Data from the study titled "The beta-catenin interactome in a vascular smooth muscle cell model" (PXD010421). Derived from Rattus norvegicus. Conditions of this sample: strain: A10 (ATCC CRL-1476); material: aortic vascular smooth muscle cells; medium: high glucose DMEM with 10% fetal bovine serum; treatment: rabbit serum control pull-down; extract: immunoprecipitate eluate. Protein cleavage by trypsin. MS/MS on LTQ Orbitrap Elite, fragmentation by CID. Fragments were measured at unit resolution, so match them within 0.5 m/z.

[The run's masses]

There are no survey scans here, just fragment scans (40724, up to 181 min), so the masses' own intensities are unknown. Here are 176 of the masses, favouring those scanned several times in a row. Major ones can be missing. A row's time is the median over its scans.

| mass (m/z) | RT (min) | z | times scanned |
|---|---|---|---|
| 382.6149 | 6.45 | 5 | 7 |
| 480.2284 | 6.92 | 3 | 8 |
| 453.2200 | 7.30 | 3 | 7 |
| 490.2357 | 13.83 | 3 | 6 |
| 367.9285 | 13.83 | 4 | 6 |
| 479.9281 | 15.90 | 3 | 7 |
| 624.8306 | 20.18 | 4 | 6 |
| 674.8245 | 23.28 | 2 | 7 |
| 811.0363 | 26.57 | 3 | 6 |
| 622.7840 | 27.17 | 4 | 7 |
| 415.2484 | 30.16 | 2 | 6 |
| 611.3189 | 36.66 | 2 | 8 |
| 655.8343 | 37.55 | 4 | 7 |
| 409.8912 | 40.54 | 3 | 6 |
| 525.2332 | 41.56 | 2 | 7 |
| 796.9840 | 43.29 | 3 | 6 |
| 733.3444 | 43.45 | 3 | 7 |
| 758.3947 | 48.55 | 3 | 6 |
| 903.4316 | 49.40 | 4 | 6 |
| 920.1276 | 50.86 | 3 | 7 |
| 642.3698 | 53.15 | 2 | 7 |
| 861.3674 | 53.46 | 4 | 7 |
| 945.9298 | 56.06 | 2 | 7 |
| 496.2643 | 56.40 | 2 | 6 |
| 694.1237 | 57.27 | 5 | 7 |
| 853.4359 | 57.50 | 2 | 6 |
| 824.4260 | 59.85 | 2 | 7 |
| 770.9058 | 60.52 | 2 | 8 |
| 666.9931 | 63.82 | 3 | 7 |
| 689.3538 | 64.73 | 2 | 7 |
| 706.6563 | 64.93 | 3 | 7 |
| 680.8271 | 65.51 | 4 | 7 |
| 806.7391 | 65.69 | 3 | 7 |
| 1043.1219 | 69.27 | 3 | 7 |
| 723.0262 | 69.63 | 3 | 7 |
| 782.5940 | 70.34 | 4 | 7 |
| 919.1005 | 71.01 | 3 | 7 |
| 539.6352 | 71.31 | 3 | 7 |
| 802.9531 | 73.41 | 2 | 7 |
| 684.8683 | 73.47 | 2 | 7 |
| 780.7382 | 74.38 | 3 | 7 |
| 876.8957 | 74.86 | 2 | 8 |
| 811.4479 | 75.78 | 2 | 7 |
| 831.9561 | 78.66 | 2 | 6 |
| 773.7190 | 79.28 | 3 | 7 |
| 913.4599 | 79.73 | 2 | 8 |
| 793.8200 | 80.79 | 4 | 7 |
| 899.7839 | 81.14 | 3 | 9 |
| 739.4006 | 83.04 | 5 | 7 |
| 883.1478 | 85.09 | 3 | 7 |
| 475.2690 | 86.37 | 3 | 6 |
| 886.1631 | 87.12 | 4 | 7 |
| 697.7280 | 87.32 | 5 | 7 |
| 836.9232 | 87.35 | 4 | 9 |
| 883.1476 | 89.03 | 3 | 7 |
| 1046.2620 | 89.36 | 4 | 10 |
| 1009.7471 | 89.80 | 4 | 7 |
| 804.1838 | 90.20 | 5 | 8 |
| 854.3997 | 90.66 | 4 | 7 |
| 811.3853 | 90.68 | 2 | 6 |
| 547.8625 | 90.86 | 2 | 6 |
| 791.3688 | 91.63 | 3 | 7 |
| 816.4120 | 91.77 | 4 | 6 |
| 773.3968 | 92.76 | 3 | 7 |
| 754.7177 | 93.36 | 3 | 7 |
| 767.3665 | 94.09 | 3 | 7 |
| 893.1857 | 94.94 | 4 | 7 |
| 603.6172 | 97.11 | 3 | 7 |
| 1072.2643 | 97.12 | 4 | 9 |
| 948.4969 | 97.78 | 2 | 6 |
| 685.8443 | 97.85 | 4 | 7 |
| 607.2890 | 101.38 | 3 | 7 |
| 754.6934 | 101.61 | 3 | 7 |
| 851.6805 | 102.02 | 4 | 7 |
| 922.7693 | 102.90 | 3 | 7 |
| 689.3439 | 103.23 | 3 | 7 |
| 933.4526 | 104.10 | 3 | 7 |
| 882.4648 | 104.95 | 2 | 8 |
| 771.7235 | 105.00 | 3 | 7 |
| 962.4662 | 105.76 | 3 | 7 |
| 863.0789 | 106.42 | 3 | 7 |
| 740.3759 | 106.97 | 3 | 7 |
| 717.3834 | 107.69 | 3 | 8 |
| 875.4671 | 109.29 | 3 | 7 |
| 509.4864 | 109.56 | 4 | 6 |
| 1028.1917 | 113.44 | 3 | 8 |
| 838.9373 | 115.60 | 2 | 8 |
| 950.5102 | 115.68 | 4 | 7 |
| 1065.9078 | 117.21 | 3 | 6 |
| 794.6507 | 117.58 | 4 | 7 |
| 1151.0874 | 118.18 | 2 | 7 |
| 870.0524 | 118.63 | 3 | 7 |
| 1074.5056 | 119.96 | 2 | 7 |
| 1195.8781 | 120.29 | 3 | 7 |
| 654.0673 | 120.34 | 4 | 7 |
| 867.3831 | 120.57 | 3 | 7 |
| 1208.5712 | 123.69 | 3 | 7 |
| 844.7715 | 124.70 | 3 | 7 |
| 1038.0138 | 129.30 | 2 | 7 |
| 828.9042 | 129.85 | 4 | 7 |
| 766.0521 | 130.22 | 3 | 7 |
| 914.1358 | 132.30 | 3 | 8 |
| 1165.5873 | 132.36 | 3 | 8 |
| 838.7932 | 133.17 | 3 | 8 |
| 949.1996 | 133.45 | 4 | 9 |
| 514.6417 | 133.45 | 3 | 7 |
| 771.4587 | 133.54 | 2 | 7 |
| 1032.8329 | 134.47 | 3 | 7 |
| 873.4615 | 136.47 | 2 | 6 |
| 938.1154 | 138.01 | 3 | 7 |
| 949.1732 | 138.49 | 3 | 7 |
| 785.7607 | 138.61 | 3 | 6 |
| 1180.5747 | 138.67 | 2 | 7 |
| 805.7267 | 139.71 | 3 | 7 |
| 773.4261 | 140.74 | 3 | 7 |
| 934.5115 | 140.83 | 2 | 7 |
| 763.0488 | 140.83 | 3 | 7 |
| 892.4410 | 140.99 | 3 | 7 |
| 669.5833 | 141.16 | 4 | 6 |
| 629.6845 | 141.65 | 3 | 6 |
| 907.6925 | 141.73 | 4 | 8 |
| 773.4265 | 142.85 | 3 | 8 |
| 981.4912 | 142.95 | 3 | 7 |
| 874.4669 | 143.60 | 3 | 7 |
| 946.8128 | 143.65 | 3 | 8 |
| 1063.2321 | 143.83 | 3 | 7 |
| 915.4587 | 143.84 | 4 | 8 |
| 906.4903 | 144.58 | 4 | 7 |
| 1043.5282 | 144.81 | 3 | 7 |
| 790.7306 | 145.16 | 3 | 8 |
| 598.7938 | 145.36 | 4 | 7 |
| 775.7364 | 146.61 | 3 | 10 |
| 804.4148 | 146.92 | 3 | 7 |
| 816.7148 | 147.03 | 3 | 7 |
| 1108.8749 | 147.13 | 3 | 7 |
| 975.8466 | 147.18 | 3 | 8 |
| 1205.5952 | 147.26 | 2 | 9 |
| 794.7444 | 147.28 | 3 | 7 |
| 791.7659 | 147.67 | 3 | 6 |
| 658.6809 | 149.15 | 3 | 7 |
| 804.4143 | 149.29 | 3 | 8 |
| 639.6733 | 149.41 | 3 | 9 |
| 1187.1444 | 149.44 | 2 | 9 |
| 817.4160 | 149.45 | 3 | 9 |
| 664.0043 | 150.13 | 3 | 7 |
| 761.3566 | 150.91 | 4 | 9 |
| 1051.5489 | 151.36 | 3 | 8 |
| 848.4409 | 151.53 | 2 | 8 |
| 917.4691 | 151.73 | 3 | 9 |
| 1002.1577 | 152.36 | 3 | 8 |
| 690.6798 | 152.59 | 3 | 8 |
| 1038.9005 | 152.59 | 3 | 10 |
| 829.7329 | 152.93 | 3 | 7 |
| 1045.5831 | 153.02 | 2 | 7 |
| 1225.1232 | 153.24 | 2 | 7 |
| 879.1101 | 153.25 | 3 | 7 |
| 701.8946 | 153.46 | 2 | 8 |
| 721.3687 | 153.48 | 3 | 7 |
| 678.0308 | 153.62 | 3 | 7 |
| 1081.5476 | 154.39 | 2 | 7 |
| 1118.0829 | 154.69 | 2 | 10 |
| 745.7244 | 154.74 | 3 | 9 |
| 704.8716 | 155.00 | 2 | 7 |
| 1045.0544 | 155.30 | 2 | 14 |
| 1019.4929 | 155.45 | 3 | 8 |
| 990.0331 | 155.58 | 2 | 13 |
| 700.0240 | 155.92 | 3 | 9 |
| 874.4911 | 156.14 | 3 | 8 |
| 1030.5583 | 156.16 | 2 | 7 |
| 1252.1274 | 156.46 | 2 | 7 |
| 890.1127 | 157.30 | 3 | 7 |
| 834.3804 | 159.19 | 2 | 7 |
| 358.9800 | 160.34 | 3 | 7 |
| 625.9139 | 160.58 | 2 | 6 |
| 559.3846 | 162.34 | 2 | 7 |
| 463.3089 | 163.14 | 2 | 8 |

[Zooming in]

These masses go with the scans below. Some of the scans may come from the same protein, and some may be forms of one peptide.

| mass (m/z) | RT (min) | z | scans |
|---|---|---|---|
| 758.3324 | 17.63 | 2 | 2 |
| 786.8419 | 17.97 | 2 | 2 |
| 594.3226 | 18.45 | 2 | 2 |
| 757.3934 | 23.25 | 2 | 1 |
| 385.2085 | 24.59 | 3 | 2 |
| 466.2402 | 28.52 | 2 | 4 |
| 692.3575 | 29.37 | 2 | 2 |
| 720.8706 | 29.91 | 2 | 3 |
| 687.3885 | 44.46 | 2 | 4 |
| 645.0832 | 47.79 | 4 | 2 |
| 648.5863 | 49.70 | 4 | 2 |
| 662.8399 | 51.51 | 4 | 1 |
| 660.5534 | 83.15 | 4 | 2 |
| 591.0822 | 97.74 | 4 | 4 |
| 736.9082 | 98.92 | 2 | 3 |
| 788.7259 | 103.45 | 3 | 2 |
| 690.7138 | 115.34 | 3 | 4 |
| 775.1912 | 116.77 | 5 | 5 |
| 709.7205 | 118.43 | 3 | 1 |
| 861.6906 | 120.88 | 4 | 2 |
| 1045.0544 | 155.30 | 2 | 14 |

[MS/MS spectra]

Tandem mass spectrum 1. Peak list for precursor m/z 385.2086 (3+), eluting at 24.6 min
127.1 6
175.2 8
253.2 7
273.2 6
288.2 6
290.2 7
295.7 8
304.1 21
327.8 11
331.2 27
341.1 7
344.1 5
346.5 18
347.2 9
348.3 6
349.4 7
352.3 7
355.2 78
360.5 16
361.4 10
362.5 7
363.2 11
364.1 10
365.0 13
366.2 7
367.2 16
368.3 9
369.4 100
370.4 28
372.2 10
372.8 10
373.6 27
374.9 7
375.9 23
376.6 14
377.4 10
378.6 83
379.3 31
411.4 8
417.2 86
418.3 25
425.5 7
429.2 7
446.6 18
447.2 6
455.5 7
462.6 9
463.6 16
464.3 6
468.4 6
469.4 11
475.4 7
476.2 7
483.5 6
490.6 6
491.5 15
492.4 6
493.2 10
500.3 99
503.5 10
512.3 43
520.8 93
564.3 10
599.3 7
Top hit: INHQPFLER
Match confidence: confident
Ion assignments: 175.2 [y1], 295.7 [b5(2+)], 304.1 [y2], 331.2 [y5(2+)], 347.2 [b3-H2O], 365.0 [b3], 369.4 [b6(2+)], 379.3 [precursor-H2O(3+)], 417.2 [y3], 418.3 [y3 13C], 493.2 [b4], 520.8 [y8(2+)], 564.3 [y4]

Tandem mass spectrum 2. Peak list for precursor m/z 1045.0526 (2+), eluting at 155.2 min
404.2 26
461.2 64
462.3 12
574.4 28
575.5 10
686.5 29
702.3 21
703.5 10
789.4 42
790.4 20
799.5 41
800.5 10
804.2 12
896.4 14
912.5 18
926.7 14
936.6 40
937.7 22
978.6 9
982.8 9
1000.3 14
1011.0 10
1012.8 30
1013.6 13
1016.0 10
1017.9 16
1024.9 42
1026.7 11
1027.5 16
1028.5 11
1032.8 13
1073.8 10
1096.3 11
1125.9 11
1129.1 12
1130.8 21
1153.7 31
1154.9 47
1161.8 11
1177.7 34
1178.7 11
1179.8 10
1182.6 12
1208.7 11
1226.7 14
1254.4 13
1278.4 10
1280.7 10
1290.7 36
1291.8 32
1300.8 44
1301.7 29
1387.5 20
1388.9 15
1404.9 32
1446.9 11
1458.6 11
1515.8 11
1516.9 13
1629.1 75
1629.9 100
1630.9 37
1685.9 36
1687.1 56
Top hit: (+57.02)-DVTEALILQLFSQIGPC(+57.02)K
Match confidence: likely
Ion assignments: 404.2 [y3], 461.2 [y4], 462.3 [y4 13C], 574.4 [y5], 575.5 [y5 13C], 686.5 [b6], 702.3 [y6 or y12(2+)], 789.4 [y7], 790.4 [y7 13C], 799.5 [b7], 800.5 [b7 13C], 912.5 [b8], 936.6 [y8], 937.7 [y8 13C], 1153.7 [b10], 1177.7 [y10], 1178.7 [y10 13C], 1290.7 [y11], 1291.8 [y11 13C], 1300.8 [b11], 1301.7 [b11 13C], 1515.8 [b13], 1516.9 [y13], 1629.1 [b14], 1685.9 [b15]

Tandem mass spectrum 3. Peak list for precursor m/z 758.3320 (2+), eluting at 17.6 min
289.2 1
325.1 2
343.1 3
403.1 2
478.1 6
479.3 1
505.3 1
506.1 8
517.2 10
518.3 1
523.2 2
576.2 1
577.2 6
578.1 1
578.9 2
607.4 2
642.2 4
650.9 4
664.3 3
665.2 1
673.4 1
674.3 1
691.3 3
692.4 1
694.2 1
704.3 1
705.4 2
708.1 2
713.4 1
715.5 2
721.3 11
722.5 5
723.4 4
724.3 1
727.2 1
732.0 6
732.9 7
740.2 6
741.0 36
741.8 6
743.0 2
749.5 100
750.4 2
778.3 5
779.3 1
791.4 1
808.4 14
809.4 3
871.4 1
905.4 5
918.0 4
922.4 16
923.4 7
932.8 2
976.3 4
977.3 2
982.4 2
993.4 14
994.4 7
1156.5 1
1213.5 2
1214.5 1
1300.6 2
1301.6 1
Top hit: QSSGYANSGFNNNR
Match confidence: confident
Ion assignments: 343.1 [b4-NH3], 403.1 [y3], 506.1 [b5-NH3], 517.2 [y4], 518.3 [y4 13C], 577.2 [b6-NH3], 578.1 [b6-NH3 13C], 650.9 [y12(2+)], 664.3 [y5], 665.2 [y5 13C], 691.3 [b7-NH3], 692.4 [b7-NH3 13C], 721.3 [y6], 722.5 [y6 13C], 749.5 [precursor-H2O(2+)], 778.3 [b8-NH3], 779.3 [b8-NH3 13C], 808.4 [y7], 809.4 [y7 13C], 905.4 [y8-NH3], 922.4 [y8], 923.4 [y8 13C], 993.4 [y9], 994.4 [y9 13C], 1300.6 [y12], 1301.6 [y12 13C]

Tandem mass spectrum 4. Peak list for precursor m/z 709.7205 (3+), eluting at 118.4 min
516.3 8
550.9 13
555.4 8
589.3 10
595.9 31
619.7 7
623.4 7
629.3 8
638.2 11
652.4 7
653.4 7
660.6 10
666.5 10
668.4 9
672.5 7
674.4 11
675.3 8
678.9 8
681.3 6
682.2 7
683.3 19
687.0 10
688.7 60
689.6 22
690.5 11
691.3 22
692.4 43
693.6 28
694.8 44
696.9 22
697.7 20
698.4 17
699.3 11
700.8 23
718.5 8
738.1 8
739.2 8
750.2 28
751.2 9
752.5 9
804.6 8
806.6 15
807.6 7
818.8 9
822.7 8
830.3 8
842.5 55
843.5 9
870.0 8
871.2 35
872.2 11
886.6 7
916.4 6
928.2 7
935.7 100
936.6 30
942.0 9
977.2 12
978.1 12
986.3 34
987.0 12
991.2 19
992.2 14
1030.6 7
Top hit: (+57.02)-VTEELLFELFHQAGPVIK
Match confidence: likely
Ion assignments: 516.3 [b4], 555.4 [y10(2+)], 629.3 [b5], 750.2 [y13(2+)], 806.6 [y14(2+)], 871.2 [y15(2+)], 935.7 [y16(2+)], 986.3 [y17(2+)], 991.2 [b17(2+)]

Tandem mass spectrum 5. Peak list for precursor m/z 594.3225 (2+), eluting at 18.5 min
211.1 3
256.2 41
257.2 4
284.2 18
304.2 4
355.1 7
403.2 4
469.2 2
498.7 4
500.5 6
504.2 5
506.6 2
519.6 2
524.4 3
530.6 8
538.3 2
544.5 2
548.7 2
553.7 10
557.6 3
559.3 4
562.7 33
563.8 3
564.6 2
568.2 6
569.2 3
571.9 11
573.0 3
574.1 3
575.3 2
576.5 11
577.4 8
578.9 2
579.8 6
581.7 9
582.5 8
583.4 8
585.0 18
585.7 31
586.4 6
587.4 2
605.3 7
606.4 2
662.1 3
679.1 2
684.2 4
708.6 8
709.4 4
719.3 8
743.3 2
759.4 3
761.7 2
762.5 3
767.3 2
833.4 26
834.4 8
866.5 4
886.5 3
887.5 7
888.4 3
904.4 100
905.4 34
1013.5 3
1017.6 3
Top hit: (+57.02)-LIANNTTVER
Match confidence: likely
Ion assignments: 256.2 [a2], 284.2 [b2], 304.2 [y2], 355.1 [b3], 403.2 [y3], 469.2 [b4], 504.2 [y4], 583.4 [b5], 585.7 [precursor-H2O(2+)], 605.3 [y5], 606.4 [y5 13C], 719.3 [y6], 833.4 [y7], 834.4 [y7 13C], 866.5 [b8-H2O], 886.5 [y8-H2O], 887.5 [y8-NH3], 888.4 [y8-NH3 13C], 904.4 [y8], 905.4 [y8 13C], 1013.5 [b9], 1017.6 [y9]

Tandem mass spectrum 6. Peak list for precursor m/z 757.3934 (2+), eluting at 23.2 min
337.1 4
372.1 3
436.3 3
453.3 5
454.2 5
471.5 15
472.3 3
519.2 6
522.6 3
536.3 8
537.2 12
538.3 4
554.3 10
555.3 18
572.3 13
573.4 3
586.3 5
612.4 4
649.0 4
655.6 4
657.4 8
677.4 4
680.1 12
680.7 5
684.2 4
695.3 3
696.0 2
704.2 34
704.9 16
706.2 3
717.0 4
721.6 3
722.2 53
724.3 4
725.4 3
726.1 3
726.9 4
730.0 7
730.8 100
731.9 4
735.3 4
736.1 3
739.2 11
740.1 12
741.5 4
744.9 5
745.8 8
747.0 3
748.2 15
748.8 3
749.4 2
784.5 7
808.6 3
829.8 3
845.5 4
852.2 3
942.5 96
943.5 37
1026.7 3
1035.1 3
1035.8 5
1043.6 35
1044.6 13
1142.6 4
Top hit: TVGNVTPPAQM(+15.99)VQR
Match confidence: confident
Ion assignments: 372.1 [b4], 453.3 [b5-H2O], 554.3 [b6-H2O], 555.3 [b6-NH3], 572.3 [b6], 573.4 [b6 13C], 677.4 [y5], 749.4 [b8-NH3], 942.5 [y8], 943.5 [y8 13C], 1043.6 [y9], 1044.6 [y9 13C], 1142.6 [y10]

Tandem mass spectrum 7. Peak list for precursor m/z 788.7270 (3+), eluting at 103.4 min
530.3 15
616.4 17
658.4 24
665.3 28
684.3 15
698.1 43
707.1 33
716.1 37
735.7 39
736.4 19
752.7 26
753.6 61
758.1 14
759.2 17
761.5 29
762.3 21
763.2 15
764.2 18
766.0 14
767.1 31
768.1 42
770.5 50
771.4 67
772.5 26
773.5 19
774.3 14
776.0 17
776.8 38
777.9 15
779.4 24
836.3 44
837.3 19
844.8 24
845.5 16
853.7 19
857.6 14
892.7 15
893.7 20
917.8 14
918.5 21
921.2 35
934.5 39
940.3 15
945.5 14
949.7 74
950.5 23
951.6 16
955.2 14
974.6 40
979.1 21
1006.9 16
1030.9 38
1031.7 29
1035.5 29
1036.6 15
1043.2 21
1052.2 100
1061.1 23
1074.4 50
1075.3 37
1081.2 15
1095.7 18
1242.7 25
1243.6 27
Top hit: (+57.02)-GFFDPNTHENLTYLQLLER
Match confidence: possible
Lower-ranked matches: GFFDPNTH(+57.02)ENLTYLQLLER (unlikely)
These differ only in where the modification sits.
Ion assignments (top candidate): 530.3 [y4], 658.4 [y5], 665.3 [b11(2+)], 716.1 [b12(2+)], 771.4 [y6], 772.5 [y6 13C], 836.3 [b7], 837.3 [b7 13C], 921.2 [y15(2+)], 934.5 [y7], 974.6 [b16(2+)], 1030.9 [b17(2+)], 1035.5 [y8], 1036.6 [y8 13C], 1052.2 [y17(2+)], 1095.7 [b18(2+)]

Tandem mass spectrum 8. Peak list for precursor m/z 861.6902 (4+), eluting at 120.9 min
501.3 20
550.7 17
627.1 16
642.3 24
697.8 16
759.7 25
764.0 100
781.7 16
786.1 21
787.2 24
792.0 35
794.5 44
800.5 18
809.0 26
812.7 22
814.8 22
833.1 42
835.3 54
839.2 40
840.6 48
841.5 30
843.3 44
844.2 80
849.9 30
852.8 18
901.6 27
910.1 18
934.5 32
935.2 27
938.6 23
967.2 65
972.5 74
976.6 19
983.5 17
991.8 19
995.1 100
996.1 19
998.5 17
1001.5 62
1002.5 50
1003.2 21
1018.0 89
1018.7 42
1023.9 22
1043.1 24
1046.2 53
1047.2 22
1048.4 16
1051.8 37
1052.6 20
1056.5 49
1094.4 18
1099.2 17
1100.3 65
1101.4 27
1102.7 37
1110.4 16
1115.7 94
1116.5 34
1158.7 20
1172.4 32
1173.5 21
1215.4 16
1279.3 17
Top hit: DYIHINIGALELSANHNILQIVDVC(+57.02)HDVEK selected as M+1
Match confidence: probable
Ion assignments: 501.3 [y8(2+) or a4], 627.1 [y5], 642.3 [b5], 697.8 [y18(3+)], 787.2 [y6], 910.1 [y15(2+)], 938.6 [b17(2+)], 967.2 [y16(2+)], 972.5 [y26(3+)], 983.5 [y8-H2O], 995.1 [b18(2+)], 1001.5 [y8], 1018.0 [y27(3+)], 1046.2 [y18(2+)], 1051.8 [b19(2+)], 1100.3 [y9], 1101.4 [y9 13C], 1102.7 [y19(2+)], 1115.7 [b20(2+)], 1172.4 [b21(2+)]

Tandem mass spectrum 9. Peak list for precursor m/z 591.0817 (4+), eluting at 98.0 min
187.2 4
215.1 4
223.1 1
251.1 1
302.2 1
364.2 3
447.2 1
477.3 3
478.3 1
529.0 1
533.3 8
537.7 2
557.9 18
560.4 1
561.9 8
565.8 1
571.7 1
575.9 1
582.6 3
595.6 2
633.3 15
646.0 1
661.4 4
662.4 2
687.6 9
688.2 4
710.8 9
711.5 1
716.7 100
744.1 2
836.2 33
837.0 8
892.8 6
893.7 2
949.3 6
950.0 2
Top hit: TLSYLLPAIVHINHQPFLER
Match confidence: probable
Ion assignments: 187.2 [a2], 215.1 [b2], 557.9 [y14(3+)], 633.3 [y16(3+)], 687.6 [y17(3+)], 710.8 [y18-H2O(3+) or y18-NH3(3+)], 716.7 [y18(3+)], 836.2 [y14(2+)], 892.8 [y15(2+)], 949.3 [y16(2+)]

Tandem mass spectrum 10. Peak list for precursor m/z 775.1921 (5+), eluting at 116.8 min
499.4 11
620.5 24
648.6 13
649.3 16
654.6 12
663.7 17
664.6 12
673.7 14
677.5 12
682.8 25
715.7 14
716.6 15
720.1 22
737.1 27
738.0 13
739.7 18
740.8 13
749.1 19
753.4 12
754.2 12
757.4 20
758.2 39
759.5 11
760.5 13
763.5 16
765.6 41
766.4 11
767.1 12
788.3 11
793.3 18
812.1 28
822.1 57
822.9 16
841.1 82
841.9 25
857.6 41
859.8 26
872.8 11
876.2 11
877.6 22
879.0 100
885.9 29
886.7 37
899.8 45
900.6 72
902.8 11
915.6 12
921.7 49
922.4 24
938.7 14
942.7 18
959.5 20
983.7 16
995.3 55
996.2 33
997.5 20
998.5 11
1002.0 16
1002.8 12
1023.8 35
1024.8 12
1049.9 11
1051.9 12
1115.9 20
Top hit: DYIHINIGALELSANHNILQIVDVC(+57.02)H(+57.02)DVEKDEK
Match confidence: unlikely
Lower-ranked matches: DYIHINIGALELSANHNILQIVDVC(+57.02)HD(+57.02)VEKDEK (unlikely); DYIHINIGALELSANHNILQIVD(+57.02)VC(+57.02)HDVEKDEK (unlikely)
These differ only in where the modification sits.
Ion assignments (top candidate): 499.4 [b9(2+)], 765.6 [y12(2+)], 822.1 [y13(2+)], 841.1 [y21(3+)], 921.7 [y23(3+)], 938.7 [b17(2+)], 995.3 [b18(2+)], 997.5 [b9], 998.5 [b9 13C]

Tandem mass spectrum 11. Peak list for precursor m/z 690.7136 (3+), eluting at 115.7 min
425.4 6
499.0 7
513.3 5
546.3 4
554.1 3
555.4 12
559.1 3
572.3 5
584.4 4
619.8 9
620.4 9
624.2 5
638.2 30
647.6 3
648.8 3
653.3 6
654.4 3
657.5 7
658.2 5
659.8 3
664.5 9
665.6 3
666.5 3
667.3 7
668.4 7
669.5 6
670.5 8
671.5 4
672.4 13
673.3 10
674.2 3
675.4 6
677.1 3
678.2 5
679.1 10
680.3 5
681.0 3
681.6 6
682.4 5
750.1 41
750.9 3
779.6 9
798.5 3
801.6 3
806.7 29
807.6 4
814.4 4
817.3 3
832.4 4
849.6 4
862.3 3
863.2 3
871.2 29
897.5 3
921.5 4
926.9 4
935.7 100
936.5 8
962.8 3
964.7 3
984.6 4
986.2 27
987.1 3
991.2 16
Top hit: VTEELLFELFHQAGPVIK
Match confidence: confident
Ion assignments: 513.3 [y5], 555.4 [y10(2+)], 572.3 [b5], 584.4 [y6], 619.8 [y11(2+)], 750.1 [y13(2+)], 779.6 [b13(2+)], 806.7 [y14(2+)], 849.6 [y8], 871.2 [y15(2+)], 935.7 [y16(2+)], 986.2 [y17(2+)]

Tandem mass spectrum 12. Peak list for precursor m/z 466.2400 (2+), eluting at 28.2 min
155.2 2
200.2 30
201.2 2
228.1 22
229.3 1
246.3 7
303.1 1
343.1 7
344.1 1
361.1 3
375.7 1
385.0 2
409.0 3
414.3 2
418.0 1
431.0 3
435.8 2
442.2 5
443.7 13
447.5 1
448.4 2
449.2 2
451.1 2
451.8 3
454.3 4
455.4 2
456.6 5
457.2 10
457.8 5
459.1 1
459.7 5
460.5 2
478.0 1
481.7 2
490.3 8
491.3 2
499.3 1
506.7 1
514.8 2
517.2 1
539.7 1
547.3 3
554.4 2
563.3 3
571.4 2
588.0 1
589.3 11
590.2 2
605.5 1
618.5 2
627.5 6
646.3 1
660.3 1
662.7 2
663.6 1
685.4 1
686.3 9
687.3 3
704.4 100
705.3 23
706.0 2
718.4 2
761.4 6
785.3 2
Top hit: (+57.02)-GLDVEDVK
Match confidence: likely
Ion assignments: 200.2 [a2], 228.1 [b2], 246.3 [y2], 343.1 [b3], 361.1 [y3], 442.2 [b4], 457.2 [precursor-H2O(2+)], 490.3 [y4], 491.3 [y4 13C], 589.3 [y5], 590.2 [y5 13C], 686.3 [b6], 704.4 [y6], 705.3 [y6 13C]

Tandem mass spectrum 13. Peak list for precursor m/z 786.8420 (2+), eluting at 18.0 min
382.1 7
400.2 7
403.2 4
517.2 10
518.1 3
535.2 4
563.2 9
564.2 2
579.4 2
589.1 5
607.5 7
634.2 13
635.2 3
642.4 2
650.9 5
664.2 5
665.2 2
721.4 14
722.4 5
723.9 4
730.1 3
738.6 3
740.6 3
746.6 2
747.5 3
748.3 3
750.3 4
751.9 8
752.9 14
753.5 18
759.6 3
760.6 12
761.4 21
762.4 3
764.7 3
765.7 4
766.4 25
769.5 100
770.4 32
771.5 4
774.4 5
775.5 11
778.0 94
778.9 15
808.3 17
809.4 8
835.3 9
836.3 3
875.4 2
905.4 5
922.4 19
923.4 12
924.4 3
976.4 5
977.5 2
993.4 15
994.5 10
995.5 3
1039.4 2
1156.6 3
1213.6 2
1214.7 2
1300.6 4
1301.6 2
Against scan 3, the neutral mass is about 57.02 Da heavier. Recurring here: that scan's y4, y5, y6, y7, y8, y9, y12 and y12(2+).
Top hit: (+57.02)-QSSGYANSGFNNNR
Match confidence: likely
Ion assignments: 400.2 [b4-NH3], 403.2 [y3], 517.2 [y4], 518.1 [y4 13C], 563.2 [b5-NH3], 564.2 [b5-NH3 13C], 634.2 [b6-NH3], 635.2 [b6-NH3 13C], 650.9 [y12(2+)], 664.2 [y5], 665.2 [y5 13C], 721.4 [y6], 722.4 [y6 13C], 748.3 [b7-NH3], 778.0 [precursor-H2O(2+)], 808.3 [y7], 809.4 [y7 13C], 835.3 [b8-NH3], 836.3 [b8-NH3 13C], 905.4 [y8-NH3], 922.4 [y8], 923.4 [y8 13C], 976.4 [y9-NH3], 977.5 [y9-NH3 13C], 993.4 [y9], 994.5 [y9 13C], 1039.4 [b10-NH3], 1156.6 [y10], 1213.6 [y11], 1300.6 [y12], 1301.6 [y12 13C]

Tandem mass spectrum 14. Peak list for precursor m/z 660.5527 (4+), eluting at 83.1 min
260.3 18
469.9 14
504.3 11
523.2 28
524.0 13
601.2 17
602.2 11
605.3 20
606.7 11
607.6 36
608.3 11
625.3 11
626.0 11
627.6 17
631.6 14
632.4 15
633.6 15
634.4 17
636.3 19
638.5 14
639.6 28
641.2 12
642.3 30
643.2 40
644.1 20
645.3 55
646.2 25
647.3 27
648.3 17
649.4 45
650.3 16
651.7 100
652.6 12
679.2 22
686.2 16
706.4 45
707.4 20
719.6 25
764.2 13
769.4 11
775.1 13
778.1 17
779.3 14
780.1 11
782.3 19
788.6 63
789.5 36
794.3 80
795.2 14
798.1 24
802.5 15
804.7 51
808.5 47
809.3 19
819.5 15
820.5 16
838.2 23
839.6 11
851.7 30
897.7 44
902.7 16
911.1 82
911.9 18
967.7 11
Top hit: unknown

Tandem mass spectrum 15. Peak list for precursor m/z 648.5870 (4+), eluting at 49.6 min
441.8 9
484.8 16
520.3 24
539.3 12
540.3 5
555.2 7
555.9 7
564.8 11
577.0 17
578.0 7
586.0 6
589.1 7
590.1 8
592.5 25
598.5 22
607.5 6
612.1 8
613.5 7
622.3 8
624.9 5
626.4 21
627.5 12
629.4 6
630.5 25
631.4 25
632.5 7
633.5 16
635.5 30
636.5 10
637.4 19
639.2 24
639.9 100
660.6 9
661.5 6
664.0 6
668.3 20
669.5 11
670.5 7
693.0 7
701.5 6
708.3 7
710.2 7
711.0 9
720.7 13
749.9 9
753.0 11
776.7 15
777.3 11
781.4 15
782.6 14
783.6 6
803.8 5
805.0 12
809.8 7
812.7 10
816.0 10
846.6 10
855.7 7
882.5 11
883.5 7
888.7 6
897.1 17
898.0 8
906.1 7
Top hit: FSTHESAAHAIVSVNGTTIEGHVVK
Match confidence: confident
Ion assignments: 484.8 [b9(2+)], 520.3 [b10(2+)], 539.3 [y5], 540.3 [y5 13C], 577.0 [b11(2+)], 626.4 [b12(2+)], 668.3 [y6], 669.5 [y6 13C], 720.7 [y14(2+)], 781.4 [y7], 805.0 [b16(2+)], 812.7 [y16(2+)], 882.5 [y8], 883.5 [y8 13C]

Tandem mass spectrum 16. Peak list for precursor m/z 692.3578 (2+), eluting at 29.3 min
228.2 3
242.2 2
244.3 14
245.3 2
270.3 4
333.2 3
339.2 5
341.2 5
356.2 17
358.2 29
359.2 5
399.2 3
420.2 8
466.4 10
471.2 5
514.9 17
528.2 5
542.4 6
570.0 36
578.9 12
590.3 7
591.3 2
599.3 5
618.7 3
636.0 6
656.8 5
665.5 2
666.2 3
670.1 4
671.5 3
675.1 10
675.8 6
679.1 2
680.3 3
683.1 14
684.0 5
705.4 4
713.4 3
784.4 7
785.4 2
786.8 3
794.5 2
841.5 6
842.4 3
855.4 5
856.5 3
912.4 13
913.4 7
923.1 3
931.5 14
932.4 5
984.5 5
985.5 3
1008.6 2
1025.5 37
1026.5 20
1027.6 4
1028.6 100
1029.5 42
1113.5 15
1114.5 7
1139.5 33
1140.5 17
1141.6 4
Top hit: LNQPPEDGISSVK
Match confidence: confident
Ion assignments: 333.2 [y3], 339.2 [b3-NH3], 356.2 [b3], 420.2 [y4], 466.4 [y9(2+)], 514.9 [y10(2+)], 570.0 [y11-H2O(2+)], 578.9 [y11(2+)], 590.3 [y6], 591.3 [y6 13C], 636.0 [y12(2+)], 683.1 [precursor-H2O(2+)], 705.4 [y7], 794.5 [b7], 931.5 [y9], 932.4 [y9 13C], 1028.6 [y10], 1029.5 [y10 13C], 1139.5 [y11-NH3], 1140.5 [y11-NH3 13C]

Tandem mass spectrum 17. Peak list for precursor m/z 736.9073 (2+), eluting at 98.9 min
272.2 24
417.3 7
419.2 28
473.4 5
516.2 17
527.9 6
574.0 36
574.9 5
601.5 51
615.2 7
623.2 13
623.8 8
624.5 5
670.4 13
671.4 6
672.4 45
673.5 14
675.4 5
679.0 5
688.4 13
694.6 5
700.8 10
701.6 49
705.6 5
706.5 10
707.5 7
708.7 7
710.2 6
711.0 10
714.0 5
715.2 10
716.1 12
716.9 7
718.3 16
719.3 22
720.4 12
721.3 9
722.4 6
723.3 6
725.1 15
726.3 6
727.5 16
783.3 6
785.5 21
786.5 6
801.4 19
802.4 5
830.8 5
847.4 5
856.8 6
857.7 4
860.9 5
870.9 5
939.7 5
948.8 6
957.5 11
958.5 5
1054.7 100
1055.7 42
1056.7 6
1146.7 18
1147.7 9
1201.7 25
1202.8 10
Top hit: (+57.02)-VDFPTAIGVVLER
Match confidence: possible
Lower-ranked matches: VD(+57.02)FPTAIGVVLER (unlikely)
These differ only in where the modification sits.
Ion assignments (top candidate): 272.2 [b2], 417.3 [y3], 419.2 [b3], 516.2 [b4 or y4], 527.9 [y10(2+)], 601.5 [y11(2+)], 670.4 [b6-H2O], 671.4 [b6-H2O 13C], 672.4 [y6], 673.5 [y6 13C], 688.4 [b6], 783.3 [b7-H2O], 785.5 [y7], 786.5 [y7 13C], 801.4 [b7], 802.4 [b7 13C], 957.5 [b9 or y9], 1054.7 [y10], 1055.7 [y10 13C], 1201.7 [y11], 1202.8 [y11 13C]

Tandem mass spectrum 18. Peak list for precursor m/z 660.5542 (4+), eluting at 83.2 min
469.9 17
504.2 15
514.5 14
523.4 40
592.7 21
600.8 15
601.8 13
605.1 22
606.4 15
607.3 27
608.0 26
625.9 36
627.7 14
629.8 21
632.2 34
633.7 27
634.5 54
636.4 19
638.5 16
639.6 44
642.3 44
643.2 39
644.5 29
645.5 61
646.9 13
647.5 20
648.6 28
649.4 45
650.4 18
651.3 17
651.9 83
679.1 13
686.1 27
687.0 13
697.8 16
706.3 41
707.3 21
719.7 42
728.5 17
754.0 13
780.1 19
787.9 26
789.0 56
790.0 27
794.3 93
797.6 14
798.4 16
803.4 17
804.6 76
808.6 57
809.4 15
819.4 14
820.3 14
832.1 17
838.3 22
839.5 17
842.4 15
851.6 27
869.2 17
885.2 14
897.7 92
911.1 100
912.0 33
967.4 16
Top hit: no peptide assigned

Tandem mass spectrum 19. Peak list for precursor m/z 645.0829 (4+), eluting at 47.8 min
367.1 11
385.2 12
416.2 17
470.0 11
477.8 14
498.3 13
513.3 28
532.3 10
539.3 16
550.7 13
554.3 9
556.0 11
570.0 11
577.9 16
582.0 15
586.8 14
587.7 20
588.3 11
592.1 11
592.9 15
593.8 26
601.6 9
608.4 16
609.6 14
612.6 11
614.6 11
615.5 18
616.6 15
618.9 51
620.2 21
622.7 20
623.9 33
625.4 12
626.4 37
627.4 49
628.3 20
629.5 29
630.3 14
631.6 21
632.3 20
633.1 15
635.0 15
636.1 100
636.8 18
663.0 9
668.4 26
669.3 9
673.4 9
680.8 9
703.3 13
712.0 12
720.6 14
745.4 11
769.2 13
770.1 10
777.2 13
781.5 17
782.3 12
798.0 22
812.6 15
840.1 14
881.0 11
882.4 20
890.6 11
Top hit: FSSHESAAHAIVSVNGTTIEGHVVK
Match confidence: confident
Ion assignments: 539.3 [y5], 588.3 [b5], 627.4 [y12(2+)], 663.0 [b13(2+)], 668.4 [y6], 669.3 [y6 13C], 720.6 [y14(2+)], 777.2 [y15(2+)], 781.5 [y7], 798.0 [b16(2+)], 812.6 [y16(2+)], 881.0 [y17(2+)], 882.4 [y8]

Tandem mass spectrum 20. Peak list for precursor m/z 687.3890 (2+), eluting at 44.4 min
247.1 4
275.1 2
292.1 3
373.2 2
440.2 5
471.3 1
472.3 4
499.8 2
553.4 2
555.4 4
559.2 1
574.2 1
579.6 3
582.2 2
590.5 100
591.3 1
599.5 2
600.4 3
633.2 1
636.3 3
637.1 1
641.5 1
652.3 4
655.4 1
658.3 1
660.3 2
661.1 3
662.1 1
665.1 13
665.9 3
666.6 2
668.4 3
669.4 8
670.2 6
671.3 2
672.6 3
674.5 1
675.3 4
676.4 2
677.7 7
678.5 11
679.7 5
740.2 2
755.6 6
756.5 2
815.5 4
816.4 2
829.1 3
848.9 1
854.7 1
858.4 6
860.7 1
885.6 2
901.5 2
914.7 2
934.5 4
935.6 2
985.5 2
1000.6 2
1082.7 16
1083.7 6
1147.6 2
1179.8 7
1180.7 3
Top hit: (+57.02)-HPPAVYVLPPAR
Match confidence: likely
Lower-ranked matches: H(+57.02)PPAVYVLPPAR (unlikely)
These differ only in where the modification sits.
Ion assignments (top candidate): 292.1 [b2], 440.2 [y4], 553.4 [y5], 590.5 [y11(2+)], 652.3 [y6], 678.5 [precursor-H2O(2+)], 815.5 [y7], 816.4 [y7 13C], 934.5 [b8], 935.6 [b8 13C], 985.5 [y9], 1082.7 [y10], 1083.7 [y10 13C], 1179.8 [y11], 1180.7 [y11 13C]

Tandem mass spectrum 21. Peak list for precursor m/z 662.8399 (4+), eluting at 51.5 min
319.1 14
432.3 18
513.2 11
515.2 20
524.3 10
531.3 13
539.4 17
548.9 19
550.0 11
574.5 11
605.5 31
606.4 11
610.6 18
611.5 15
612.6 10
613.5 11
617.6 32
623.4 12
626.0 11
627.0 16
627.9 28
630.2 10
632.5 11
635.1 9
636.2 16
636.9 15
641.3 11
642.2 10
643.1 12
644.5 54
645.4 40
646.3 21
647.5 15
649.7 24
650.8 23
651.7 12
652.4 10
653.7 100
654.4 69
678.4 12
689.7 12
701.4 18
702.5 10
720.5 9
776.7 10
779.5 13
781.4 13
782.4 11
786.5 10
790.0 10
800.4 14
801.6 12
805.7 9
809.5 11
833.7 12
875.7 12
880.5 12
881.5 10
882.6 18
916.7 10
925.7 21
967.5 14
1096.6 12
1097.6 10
Top hit: FSTH(+57.02)ESAAHAIVSVNGTTIEGHVVK
Match confidence: unlikely
Lower-ranked matches: (+57.02)-FSTHESAAHAIVSVNGTTIEGHVVK (unlikely); FSTHE(+57.02)SAAHAIVSVNGTTIEGHVVK (unlikely); FSTHESAAH(+57.02)AIVSVNGTTIEGHVVK (unlikely)
These differ only in where the modification sits.
Ion assignments (top candidate): 539.4 [y5], 548.9 [b10(2+)], 605.5 [b11(2+)], 641.3 [b5-H2O], 720.5 [y14(2+)], 781.4 [y7], 833.7 [b16(2+)], 882.6 [y8], 916.7 [y18(2+)], 1096.6 [b10], 1097.6 [b10 13C]

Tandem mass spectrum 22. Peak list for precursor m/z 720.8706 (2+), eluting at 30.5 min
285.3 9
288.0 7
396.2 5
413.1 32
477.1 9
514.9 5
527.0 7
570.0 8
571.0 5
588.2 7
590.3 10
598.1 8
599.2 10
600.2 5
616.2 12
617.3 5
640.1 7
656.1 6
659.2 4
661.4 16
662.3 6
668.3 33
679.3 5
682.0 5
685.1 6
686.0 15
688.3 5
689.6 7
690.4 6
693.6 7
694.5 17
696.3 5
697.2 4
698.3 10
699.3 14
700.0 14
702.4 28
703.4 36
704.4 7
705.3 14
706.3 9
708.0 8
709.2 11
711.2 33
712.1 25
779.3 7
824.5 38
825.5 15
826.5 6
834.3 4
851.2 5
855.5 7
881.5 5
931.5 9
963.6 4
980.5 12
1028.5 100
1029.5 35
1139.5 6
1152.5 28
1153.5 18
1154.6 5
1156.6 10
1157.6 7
Against scan 16, this peptide measures about 57.03 Da heavier. Shared peaks include scan 16's y6, y7, y9, y10 and y10(2+). Shifted by that mass: scan 16's b3 to 413.1, b7 to 851.2.
Top hit: (+57.02)-LNQPPEDGISSVK
Match confidence: likely
Ion assignments: 285.3 [b2], 396.2 [b3-NH3], 413.1 [b3], 514.9 [y10(2+)], 590.3 [y6], 688.3 [y7-NH3], 705.3 [y7], 851.2 [b7], 931.5 [y9], 1028.5 [y10], 1029.5 [y10 13C], 1139.5 [y11-NH3], 1156.6 [y11], 1157.6 [y11 13C]

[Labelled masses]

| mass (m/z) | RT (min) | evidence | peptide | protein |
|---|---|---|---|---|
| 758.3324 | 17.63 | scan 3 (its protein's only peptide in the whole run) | QSSGYANSGFNNNR | Ddx3x (rests on one peptide) |
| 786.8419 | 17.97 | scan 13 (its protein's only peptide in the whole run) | (+57.02)-QSSGYANSGFNNNR (uncertain) | Ddx3x, if the peptide is right (rests on one peptide) |
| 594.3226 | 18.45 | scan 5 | (+57.02)-LIANNTTVER (uncertain) | Actl6a, if the peptide is right |
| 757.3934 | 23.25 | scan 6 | TVGNVTPPAQM(+15.99)VQR | Rbm7 |
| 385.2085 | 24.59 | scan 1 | INHQPFLER | Ddx5 |
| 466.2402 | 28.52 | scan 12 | (+57.02)-GLDVEDVK (uncertain) | Ddx5, if the peptide is right |
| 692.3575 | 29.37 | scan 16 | LNQPPEDGISSVK | Bub3 |
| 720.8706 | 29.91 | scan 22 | (+57.02)-LNQPPEDGISSVK (uncertain) | Bub3, if the peptide is right |
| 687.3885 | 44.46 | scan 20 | (+57.02)-HPPAVYVLPPAR (site uncertain) | - |
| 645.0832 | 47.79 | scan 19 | FSSHESAAHAIVSVNGTTIEGHVVK | a variant or close relative of Tial1 |
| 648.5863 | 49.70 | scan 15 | FSTHESAAHAIVSVNGTTIEGHVVK | Tial1 |
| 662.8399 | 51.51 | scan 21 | FSTH(+57.02)ESAAHAIVSVNGTTIEGHVVK (only a guess) | Tial1, if the peptide is right |
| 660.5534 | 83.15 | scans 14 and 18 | unassigned | - |
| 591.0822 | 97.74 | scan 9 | TLSYLLPAIVHINHQPFLER | Ddx5 |
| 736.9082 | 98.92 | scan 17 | (+57.02)-VDFPTAIGVVLER (uncertain) | Actl6a, if the peptide is right |
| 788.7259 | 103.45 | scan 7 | (+57.02)-GFFDPNTHENLTYLQLLER (uncertain) | Plec, if the peptide is right |
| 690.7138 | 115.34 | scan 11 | VTEELLFELFHQAGPVIK | Rbm7 |
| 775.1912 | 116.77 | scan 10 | DYIHINIGALELSANHNILQIVDVC(+57.02)H(+57.02)DVEKDEK (only a guess) | Ddx5, if the peptide is right |
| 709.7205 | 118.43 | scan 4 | (+57.02)-VTEELLFELFHQAGPVIK (uncertain) | Rbm7, if the peptide is right |
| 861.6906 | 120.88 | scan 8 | DYIHINIGALELSANHNILQIVDVC(+57.02)HDVEK selected as M+1 | Ddx5 |
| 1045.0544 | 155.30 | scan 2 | (+57.02)-DVTEALILQLFSQIGPC(+57.02)K (uncertain) | a variant or close relative of Tial1, if the peptide is right |

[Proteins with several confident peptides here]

- Scans 1, 8 and 9: 3 peptides of Probable ATP-dependent RNA helicase DDX5 (Ddx5, A0A8I6G4Y3). These scans cover residues 147-166 and 298-327 of its 617 residues. Scans 10 and 12 may belong here too.
- Scans 6 and 11: 2 peptides of RNA-binding protein 7 (Rbm7, A6J4A0). These scans cover residues 21-38 and 120-133 of its 265 residues. Scan 4 may belong here too.
- Scans 15 and 19: 2 peptides of Nucleolysin TIAR (Tial1, A0A9K3Y710) or of its close relatives. Scans 2 and 21 may belong here too.